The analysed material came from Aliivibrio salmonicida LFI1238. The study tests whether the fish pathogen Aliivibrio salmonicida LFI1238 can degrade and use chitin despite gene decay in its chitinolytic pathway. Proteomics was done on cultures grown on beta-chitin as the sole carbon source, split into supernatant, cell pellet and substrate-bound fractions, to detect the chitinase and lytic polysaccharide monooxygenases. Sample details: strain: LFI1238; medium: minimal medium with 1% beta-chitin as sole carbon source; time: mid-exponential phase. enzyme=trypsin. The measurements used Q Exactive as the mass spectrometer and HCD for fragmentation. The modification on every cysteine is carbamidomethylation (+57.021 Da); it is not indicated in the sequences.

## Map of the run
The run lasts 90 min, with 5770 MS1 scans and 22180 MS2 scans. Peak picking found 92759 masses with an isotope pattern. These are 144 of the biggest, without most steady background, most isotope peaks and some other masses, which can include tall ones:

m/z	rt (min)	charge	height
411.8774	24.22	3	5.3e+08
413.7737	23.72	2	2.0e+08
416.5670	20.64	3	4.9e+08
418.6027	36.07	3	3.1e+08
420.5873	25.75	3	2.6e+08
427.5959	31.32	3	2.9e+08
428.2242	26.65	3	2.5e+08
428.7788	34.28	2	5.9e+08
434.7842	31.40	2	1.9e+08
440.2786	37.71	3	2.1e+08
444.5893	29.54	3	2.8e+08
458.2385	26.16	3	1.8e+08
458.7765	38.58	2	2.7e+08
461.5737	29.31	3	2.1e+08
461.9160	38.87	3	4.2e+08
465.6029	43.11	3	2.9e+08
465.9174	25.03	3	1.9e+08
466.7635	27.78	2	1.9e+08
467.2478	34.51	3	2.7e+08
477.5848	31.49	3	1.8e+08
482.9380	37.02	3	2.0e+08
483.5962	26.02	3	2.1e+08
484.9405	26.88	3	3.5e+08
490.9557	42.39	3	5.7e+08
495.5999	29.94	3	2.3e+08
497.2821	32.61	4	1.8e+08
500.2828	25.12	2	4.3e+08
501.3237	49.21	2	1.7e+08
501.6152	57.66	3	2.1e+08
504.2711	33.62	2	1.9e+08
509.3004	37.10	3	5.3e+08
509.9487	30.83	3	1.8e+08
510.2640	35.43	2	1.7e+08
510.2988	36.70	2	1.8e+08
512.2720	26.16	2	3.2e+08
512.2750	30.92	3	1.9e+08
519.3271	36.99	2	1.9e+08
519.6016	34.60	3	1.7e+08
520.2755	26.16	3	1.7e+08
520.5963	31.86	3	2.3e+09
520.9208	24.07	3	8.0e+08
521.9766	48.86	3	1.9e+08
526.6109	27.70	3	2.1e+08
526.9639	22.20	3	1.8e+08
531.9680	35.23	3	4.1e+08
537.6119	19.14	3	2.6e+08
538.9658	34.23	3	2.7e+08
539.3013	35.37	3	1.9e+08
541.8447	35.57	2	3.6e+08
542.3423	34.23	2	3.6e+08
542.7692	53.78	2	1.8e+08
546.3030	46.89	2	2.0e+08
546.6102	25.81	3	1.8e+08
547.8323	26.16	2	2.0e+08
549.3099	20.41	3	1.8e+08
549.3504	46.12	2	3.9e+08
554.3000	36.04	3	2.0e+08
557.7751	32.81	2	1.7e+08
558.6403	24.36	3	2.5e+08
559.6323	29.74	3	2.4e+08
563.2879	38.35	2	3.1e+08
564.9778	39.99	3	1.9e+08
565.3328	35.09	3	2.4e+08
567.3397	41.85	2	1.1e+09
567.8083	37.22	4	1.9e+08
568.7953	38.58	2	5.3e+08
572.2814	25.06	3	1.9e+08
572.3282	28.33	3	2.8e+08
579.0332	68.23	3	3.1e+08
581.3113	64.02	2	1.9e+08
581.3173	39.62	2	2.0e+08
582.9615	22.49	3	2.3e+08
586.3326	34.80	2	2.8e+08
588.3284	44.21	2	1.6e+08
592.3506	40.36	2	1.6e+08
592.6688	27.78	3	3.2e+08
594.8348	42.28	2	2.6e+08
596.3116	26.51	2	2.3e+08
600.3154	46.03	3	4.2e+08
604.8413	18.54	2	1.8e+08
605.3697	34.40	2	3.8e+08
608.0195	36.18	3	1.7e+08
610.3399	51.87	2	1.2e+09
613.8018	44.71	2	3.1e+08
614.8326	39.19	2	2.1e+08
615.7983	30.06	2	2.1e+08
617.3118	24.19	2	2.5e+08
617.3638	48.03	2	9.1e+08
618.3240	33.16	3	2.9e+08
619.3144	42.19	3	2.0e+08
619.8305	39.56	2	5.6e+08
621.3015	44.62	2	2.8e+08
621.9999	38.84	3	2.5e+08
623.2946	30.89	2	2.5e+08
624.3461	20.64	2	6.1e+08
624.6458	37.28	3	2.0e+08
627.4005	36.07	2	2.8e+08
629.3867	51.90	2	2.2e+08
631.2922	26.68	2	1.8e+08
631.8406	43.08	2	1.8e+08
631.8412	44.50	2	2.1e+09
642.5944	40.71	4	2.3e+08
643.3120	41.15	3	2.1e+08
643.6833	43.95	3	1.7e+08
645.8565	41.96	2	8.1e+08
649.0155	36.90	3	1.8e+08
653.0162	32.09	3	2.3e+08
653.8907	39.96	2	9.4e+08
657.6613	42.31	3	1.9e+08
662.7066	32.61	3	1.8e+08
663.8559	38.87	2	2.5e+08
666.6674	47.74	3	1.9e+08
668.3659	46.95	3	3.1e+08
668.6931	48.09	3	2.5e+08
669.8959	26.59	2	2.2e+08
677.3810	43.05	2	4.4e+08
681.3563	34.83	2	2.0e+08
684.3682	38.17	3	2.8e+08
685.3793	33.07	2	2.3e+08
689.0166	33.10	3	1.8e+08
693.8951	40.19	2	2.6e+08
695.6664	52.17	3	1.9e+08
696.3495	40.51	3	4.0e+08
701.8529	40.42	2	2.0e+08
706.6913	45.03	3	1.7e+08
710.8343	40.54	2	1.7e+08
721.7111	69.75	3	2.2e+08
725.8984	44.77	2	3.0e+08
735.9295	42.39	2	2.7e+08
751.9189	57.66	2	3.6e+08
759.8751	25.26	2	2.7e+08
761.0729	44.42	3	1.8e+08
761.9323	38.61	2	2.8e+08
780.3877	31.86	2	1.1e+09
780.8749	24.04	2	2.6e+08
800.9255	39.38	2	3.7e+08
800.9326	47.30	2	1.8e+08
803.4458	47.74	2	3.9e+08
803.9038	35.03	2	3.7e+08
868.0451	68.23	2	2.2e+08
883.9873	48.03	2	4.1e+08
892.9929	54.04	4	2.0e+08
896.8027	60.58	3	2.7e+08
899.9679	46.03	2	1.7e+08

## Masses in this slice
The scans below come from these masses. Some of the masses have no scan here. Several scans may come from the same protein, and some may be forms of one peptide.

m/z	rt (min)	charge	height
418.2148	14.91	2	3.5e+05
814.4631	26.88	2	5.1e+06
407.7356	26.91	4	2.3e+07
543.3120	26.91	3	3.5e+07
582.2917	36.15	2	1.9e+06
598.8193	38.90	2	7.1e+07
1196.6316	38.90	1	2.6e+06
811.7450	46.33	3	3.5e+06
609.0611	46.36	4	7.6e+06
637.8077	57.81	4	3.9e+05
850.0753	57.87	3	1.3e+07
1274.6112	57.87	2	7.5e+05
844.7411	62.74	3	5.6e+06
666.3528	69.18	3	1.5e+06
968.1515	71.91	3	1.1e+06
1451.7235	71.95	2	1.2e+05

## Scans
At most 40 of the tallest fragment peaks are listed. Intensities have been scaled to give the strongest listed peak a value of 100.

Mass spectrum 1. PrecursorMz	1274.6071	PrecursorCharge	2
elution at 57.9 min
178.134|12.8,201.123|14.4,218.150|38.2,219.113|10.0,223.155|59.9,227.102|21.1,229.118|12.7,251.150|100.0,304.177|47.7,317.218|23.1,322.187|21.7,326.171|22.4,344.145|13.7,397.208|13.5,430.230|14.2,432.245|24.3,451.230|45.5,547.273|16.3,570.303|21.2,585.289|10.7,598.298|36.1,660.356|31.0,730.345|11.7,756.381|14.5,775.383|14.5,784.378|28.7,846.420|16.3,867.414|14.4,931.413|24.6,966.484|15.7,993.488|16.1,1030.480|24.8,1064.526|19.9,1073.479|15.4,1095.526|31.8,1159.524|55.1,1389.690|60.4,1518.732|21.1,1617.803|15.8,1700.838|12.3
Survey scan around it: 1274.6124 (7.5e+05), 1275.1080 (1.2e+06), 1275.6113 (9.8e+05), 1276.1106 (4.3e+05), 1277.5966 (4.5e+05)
Peptide call: HLAEFWM(+15.99)VEPEVAFADLDDVAK - 0.99
From: Asparagine--tRNA ligase (asnS, B6EKD0)
Fragment matches: 201.123 y2-NH3, 218.150 y2, 219.113 internal AF, 223.155 a2, 227.102 internal EP, 229.118 internal VE, 251.150 b2, 304.177 b3-H2O, 317.218 y3, 322.187 b3, 326.171 internal VEP, 344.145 internal DLD, 397.208 internal PEVA, 432.245 y4, 451.230 b4, 547.273 y5, 570.303 a5, 598.298 b5, 660.356 y6, 756.381 a6, 775.383 y7, 784.378 b6, 846.420 y8, 867.414 b7-CH4SO, 931.413 b7, 966.484 b8-CH4SO, 993.488 y9, 1030.480 b8, 1064.526 y10, 1095.526 b9-CH4SO, 1159.524 b9, 1389.690 y13, 1518.732 y14, 1617.803 y15, 1700.838 y16-CH4SO

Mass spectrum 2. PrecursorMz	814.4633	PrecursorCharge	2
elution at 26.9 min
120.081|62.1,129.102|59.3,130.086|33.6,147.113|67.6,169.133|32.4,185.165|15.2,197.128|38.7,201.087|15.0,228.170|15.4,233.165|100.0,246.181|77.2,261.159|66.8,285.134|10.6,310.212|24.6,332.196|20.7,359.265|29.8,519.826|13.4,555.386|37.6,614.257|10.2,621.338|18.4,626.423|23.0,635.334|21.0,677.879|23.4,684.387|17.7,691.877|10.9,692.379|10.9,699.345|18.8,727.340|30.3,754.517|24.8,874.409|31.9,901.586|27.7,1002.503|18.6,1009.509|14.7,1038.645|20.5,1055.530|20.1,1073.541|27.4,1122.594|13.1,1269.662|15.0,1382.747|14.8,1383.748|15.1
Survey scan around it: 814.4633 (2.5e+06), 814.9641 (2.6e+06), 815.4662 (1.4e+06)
Peptide call: FLAEEHFKAPVIVK - 0.99
From: Asparagine--tRNA ligase (asnS, B6EKD0)
Fragment matches: 120.081 F immonium, 129.102 y1-H2O, 130.086 y1-NH3, 147.113 y1, 169.133 internal PV-CO, 197.128 internal PV, 201.087 internal AE, 228.170 y2-H2O, 233.165 a2, 246.181 y2, 261.159 b2, 285.134 internal HF, 310.212 internal PVI, 332.196 b3, 359.265 y3, 519.826 y9++, 555.386 y5, 626.423 y6, 635.334 b11++, 684.387 y12++, 691.877 b12++, 692.379 b12++ 13C, 699.345 a6, 727.340 b6, 754.517 y7, 874.409 b7, 901.586 y8, 1002.503 b8, 1038.645 y9, 1055.530 b9-H2O, 1073.541 b9, 1269.662 b11, 1382.747 b12, 1383.748 b12 13C

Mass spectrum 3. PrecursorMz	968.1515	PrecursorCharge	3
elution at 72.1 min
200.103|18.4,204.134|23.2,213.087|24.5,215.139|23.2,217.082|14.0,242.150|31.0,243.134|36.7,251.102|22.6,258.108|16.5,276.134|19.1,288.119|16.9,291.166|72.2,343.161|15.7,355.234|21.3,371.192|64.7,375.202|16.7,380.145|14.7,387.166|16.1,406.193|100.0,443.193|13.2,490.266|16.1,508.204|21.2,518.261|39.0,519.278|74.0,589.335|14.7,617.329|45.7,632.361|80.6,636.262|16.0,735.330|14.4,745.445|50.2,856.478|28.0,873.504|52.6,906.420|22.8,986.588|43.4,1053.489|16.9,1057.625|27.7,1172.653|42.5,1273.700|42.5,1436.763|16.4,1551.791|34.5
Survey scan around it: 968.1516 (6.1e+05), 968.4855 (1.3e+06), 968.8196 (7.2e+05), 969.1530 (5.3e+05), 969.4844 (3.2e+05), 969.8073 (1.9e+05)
Peptide call: LEQFVSSDFAQVDYTDAIQILIDSGK - 0.99
From: Asparagine--tRNA ligase (asnS, B6EKD0)
Fragment matches: 200.103 internal AQ, 204.134 y2, 215.139 a2, 217.082 internal TD, 242.150 internal IQ, 243.134 b2, 258.108 internal EQ, 276.134 internal QF, 288.119 internal TDA, 291.166 y3, 343.161 internal QVD, 355.234 internal IQI, 371.192 b3, 375.202 internal QFV, 380.145 internal DYT, 406.193 y4, 490.266 a4, 518.261 b4, 519.278 y5, 589.335 a5, 617.329 b5, 632.361 y6, 745.445 y7, 856.478 y8-NH3, 873.504 y8, 906.420 b8, 986.588 y9, 1053.489 b9, 1057.625 y10, 1172.653 y11, 1273.700 y12, 1436.763 y13, 1551.791 y14

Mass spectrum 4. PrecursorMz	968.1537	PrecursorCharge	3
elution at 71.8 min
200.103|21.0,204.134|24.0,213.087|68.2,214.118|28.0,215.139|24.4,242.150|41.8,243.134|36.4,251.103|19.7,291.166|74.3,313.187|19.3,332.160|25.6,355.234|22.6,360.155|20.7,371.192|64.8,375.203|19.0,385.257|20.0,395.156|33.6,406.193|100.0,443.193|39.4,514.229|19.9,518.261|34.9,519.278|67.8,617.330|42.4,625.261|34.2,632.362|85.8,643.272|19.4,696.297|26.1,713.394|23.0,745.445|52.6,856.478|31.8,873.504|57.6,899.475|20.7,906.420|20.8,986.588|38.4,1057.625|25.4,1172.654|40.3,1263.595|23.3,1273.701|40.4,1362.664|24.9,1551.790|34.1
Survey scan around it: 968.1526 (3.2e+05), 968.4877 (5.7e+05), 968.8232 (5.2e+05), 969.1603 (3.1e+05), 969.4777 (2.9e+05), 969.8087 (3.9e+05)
The same precursor as scan 3 and at about the same time. Recurring here: scan 3's y6, y7, y8, y9, y10, y11, y12 and y14.
Peptide call: LEQFVSSDFAQVDYTDAIQILIDSGK - 0.99
From: Asparagine--tRNA ligase (asnS, B6EKD0)
Fragment matches: 200.103 internal AQ, 204.134 y2, 215.139 a2, 242.150 internal IQ, 243.134 b2, 291.166 y3, 313.187 internal AIQ, 355.234 internal IQI, 371.192 b3, 375.203 internal QFV, 406.193 y4, 518.261 b4, 519.278 y5, 617.330 b5, 632.362 y6, 745.445 y7, 856.478 y8-NH3, 873.504 y8, 906.420 b8, 986.588 y9, 1057.625 y10, 1172.654 y11, 1273.701 y12, 1551.790 y14

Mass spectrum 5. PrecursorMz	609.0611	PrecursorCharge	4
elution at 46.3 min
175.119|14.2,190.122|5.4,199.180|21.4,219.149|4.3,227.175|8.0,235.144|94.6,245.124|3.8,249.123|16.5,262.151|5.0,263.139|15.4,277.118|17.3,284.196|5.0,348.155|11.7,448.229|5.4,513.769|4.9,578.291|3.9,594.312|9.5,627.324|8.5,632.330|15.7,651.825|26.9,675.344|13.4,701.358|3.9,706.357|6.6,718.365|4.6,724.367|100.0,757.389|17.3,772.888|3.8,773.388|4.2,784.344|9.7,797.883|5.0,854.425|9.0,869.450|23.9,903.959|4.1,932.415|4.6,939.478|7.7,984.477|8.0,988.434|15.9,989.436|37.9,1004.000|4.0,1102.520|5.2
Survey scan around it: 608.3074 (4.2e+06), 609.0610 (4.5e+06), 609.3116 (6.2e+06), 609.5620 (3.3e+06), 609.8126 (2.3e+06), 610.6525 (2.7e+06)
Peptide call: YVFEAVLAERRDDLEFFASR - 0.99
From: Asparagine--tRNA ligase (asnS, B6EKD0)
Fragment matches: 175.119 y1, 235.144 a2, 249.123 internal FE-CO, 262.151 y2, 263.139 b2, 277.118 internal FE, 284.196 internal AVL, 348.155 internal FEA, 627.324 y5, 632.330 y16+++, 675.344 y17+++, 706.357 y11++, 724.367 y18+++, 757.389 y19+++, 797.883 y13-NH3++, 854.425 y14-NH3++, 869.450 y7, 903.959 b15++, 939.478 y16-NH3++, 984.477 y8, 1004.000 y17-NH3++

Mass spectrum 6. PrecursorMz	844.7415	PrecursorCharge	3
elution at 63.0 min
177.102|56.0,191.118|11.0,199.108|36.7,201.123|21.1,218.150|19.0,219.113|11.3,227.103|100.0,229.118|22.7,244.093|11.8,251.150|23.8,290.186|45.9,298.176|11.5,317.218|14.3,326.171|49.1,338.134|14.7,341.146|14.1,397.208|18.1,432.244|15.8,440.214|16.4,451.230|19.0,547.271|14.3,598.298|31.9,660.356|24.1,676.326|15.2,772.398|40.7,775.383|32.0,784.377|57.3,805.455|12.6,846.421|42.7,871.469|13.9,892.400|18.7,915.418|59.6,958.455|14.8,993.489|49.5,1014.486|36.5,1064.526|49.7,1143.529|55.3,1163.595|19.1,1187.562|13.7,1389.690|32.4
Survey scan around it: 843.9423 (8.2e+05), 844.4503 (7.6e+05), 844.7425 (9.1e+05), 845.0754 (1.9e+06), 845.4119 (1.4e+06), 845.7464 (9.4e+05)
Against scan 1, the neutral mass is about 16.00 Da lighter. Recurring here: scan 1's y4, y5, y6, y7, y8, y9, y10 and y13. Shifted by that mass: that scan's b7 to 915.418, b8 to 1014.486, b9 to 1143.529.
Peptide call: HLAEFWMVEPEVAFADLDDVAK - 0.99
From: Asparagine--tRNA ligase (asnS, B6EKD0)
Fragment matches: 191.118 internal AF-CO, 199.108 internal EP-CO, 201.123 y2-NH3, 218.150 y2, 219.113 internal AF, 227.103 internal EP, 229.118 internal VE, 251.150 b2, 317.218 y3, 326.171 internal VEP, 397.208 internal PEVA, 432.244 y4, 451.230 b4, 547.271 y5, 598.298 b5, 660.356 y6, 775.383 y7, 784.377 b6, 846.421 y8, 915.418 b7, 993.489 y9, 1014.486 b8, 1064.526 y10, 1143.529 b9, 1163.595 y11, 1389.690 y13

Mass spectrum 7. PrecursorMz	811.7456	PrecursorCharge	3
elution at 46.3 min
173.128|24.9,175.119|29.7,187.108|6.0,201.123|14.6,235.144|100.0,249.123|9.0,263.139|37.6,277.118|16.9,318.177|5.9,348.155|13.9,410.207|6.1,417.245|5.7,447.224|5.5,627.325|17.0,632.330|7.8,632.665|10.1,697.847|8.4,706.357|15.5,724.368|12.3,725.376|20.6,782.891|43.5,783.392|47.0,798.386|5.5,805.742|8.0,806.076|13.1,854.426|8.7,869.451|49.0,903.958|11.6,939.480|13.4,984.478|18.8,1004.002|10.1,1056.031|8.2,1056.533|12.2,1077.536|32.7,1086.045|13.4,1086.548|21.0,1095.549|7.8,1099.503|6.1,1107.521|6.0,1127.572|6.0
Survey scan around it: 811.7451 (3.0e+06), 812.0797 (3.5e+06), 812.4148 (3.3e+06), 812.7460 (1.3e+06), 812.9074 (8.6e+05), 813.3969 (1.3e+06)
Same neutral mass as scan 5, at another charge and at about the same time. Shared peaks include scan 5's b2, b15++, y1, y5, y7, y8, y11++ and y18+++.
Peptide call: YVFEAVLAERRDDLEFFASR - 0.90
From: Asparagine--tRNA ligase (asnS, B6EKD0)
Fragment matches: 175.119 y1, 235.144 a2, 249.123 internal FE-CO, 263.139 b2, 277.118 internal FE, 348.155 internal FEA, 410.207 b3, 447.224 internal VFEA, 627.325 y5, 697.847 y11-NH3++, 706.357 y11++, 724.368 y18+++, 725.376 b12++, 782.891 b13++, 783.392 b13++ 13C, 805.742 parent-H2O+++, 806.076 parent-NH3+++, 854.426 y14-NH3++, 869.451 y7, 903.958 b15++, 939.480 y16-NH3++, 984.478 y8, 1004.002 y17-NH3++, 1077.536 b18-H2O++, 1086.045 y18++, 1086.548 b18++, 1099.503 y9

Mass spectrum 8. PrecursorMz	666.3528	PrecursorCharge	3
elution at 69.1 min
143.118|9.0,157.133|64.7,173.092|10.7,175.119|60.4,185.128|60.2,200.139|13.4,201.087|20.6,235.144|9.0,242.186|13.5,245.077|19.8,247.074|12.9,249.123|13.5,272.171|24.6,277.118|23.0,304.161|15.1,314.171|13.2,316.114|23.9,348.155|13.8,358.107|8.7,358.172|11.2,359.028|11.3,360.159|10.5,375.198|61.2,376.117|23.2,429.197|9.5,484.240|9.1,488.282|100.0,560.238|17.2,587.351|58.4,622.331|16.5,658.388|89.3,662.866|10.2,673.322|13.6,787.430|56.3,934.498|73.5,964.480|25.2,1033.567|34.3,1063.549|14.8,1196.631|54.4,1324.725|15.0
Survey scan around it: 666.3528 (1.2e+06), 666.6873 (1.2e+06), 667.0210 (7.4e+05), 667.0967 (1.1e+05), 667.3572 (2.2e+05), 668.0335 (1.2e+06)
Peptide call: LAEDMLKYVFEAVLAER - 0.99
From: Asparagine--tRNA ligase (asnS, B6EKD0)
Fragment matches: 157.133 a2, 173.092 internal AE-CO, 175.119 y1, 185.128 b2, 201.087 internal AE, 242.186 internal LK, 245.077 internal ED, 247.074 internal DM, 249.123 internal FE-CO, 277.118 internal FE, 304.161 y2, 314.171 b3, 316.114 internal AED, 348.155 internal FEA, 358.107 internal EDM-H2O, 358.172 y3-NH3, 360.159 internal DML, 375.198 y3, 376.117 internal EDM, 429.197 b4, 488.282 y4, 560.238 b5, 587.351 y5, 658.388 y6, 662.866 y11++, 673.322 b6, 787.430 y7, 934.498 y8, 964.480 b8, 1033.567 y9, 1063.549 b9, 1196.631 y10, 1324.725 y11

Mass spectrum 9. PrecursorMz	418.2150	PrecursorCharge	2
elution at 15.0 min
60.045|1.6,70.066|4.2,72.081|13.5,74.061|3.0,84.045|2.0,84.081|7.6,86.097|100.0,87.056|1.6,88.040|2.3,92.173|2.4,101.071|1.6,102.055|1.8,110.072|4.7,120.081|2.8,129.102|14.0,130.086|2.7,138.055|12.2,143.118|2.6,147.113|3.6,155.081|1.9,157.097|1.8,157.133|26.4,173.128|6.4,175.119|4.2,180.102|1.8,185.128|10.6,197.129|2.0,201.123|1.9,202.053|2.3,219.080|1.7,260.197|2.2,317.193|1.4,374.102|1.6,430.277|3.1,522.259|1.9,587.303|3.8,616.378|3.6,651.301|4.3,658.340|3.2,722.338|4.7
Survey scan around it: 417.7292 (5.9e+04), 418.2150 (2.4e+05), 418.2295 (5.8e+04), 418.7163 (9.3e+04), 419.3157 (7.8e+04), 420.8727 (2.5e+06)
Peptide call: LAEDM(+15.99)LK - 0.99
From: Asparagine--tRNA ligase (asnS, B6EKD0)
Fragment matches: 84.045 E-H2O immonium, 84.081 K-NH3 immonium, 86.097 L/I immonium, 88.040 D immonium, 102.055 E immonium, 129.102 y1-H2O, 130.086 y1-NH3, 147.113 y1, 157.133 a2, 185.128 b2, 260.197 y2, 522.259 y4, 587.303 y5-CH4SO, 651.301 y5, 658.340 y6-CH4SO, 722.338 y6

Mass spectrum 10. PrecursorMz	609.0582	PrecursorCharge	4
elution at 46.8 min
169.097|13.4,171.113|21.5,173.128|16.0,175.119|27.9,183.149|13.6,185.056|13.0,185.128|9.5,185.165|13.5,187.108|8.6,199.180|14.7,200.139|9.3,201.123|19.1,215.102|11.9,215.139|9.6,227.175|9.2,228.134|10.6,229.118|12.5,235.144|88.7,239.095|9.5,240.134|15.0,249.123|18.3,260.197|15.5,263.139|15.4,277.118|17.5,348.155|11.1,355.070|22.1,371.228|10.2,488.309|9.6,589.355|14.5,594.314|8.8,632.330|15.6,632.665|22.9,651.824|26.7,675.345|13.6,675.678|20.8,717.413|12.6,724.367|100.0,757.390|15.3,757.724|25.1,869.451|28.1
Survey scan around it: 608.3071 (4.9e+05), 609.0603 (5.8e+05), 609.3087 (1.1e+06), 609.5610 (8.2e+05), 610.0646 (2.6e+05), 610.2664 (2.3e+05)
Same neutral mass as scan 7, at another charge. Shared peaks include scan 7's b2, y1, y7 and y18+++.
Peptide call: YVFEAVLAERRDDLEFFASR - 0.90
From: Asparagine--tRNA ligase (asnS, B6EKD0)
Fragment matches: 175.119 y1, 235.144 a2, 263.139 b2, 348.155 internal FEA, 632.330 y16+++, 632.665 y16+++ 13C, 675.345 y17+++, 675.678 y17+++ 13C, 724.367 y18+++, 757.390 y19+++, 757.724 y19+++ 13C, 869.451 y7

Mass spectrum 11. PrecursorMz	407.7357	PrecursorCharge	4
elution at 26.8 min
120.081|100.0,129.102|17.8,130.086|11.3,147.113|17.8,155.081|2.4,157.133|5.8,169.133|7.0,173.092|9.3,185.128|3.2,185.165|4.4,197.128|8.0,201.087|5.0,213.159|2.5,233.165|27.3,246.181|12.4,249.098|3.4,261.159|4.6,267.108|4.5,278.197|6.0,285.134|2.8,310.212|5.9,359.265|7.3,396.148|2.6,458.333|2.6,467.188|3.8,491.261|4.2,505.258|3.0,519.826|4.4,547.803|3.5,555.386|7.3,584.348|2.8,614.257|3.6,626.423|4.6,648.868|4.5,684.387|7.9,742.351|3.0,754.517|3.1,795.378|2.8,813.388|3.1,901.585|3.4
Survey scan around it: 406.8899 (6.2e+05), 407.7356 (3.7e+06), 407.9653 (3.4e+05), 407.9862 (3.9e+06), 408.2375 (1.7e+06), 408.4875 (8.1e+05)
Same neutral mass as scan 2, at another charge and at about the same time. The peaks in common include that scan's y2, y3, y5, y6, y7, y8, y9++ and y12++.
Peptide call: FLAEEHFKAPVIVK - 0.99
From: Asparagine--tRNA ligase (asnS, B6EKD0)
Fragment matches: 120.081 F immonium, 129.102 y1-H2O, 130.086 y1-NH3, 147.113 y1, 157.133 internal LA-CO, 169.133 internal PV-CO, 173.092 internal AE-CO, 185.128 internal LA, 185.165 internal VI-CO, 197.128 internal PV, 201.087 internal AE, 213.159 internal VI, 233.165 a2, 246.181 y2, 249.098 internal EH-H2O, 261.159 b2, 267.108 internal EH, 278.197 y5++, 285.134 internal HF, 310.212 internal PVI, 359.265 y3, 396.148 internal EEH, 458.333 y4, 467.188 internal AEEH, 519.826 y9++, 555.386 y5, 584.348 y10++, 626.423 y6, 648.868 y11++, 684.387 y12++, 754.517 y7, 901.585 y8

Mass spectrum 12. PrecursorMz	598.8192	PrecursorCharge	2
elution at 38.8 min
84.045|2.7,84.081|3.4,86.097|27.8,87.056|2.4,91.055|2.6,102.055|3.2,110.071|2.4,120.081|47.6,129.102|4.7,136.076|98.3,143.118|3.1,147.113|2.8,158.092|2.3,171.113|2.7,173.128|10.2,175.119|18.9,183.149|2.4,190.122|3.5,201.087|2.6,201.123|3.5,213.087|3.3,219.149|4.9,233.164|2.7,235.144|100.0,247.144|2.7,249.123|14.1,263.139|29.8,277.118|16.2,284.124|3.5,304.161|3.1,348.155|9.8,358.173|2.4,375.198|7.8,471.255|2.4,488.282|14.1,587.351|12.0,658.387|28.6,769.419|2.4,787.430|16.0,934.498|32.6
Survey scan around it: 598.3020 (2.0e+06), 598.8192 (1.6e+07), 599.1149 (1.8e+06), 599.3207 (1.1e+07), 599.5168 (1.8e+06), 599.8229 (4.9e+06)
Relative to scan 8, the neutral mass is about 800.41 Da lighter. The peaks in common include scan 8's y1, y2, y3, y4, y5, y6, y7 and y8. Shifted by that mass: that scan's b9 to 263.139 (b2 here).
Peptide call: YVFEAVLAER - 0.99
From: Asparagine--tRNA ligase (asnS, B6EKD0)
Fragment matches: 84.045 E-H2O immonium, 86.097 L/I immonium, 102.055 E immonium, 120.081 F immonium, 136.076 Y immonium, 143.118 internal AV-CO, 158.092 y1-NH3, 171.113 internal AV, 175.119 y1, 201.087 internal EA, 219.149 internal VF-CO, 235.144 a2, 247.144 internal VF, 249.123 internal FE-CO, 263.139 b2, 277.118 internal FE, 304.161 y2, 348.155 internal FEA, 358.173 y3-NH3, 375.198 y3, 471.255 y4-NH3, 488.282 y4, 587.351 y5, 658.387 y6, 769.419 y7-H2O, 787.430 y7, 934.498 y8

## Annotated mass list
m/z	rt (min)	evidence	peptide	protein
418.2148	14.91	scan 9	LAEDM(+15.99)LK	asnS
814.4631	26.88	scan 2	FLAEEHFKAPVIVK	asnS
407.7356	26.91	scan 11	FLAEEHFKAPVIVK	asnS
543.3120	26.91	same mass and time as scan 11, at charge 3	FLAEEHFKAPVIVK	asnS
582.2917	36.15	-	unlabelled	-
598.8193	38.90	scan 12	YVFEAVLAER	asnS
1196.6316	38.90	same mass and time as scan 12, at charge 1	YVFEAVLAER	asnS
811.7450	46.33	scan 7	YVFEAVLAERRDDLEFFASR	asnS
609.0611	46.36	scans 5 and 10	YVFEAVLAERRDDLEFFASR	asnS
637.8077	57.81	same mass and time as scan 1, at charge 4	HLAEFWM(+15.99)VEPEVAFADLDDVAK	asnS
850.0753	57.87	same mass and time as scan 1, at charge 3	HLAEFWM(+15.99)VEPEVAFADLDDVAK	asnS
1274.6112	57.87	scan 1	HLAEFWM(+15.99)VEPEVAFADLDDVAK	asnS
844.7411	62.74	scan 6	HLAEFWMVEPEVAFADLDDVAK	asnS
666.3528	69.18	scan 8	LAEDMLKYVFEAVLAER	asnS
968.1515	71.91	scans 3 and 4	LEQFVSSDFAQVDYTDAIQILIDSGK	asnS
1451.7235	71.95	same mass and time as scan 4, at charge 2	LEQFVSSDFAQVDYTDAIQILIDSGK	asnS

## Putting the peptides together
- Scans 1, 2, 3, 4, 5, 6, 7, 8, 9, 10, 11 and 12: 7 peptides of Asparagine--tRNA ligase (asnS, B6EKD0). These scans cover residues 243-291, 300-325 and 344-357 of its 466 residues.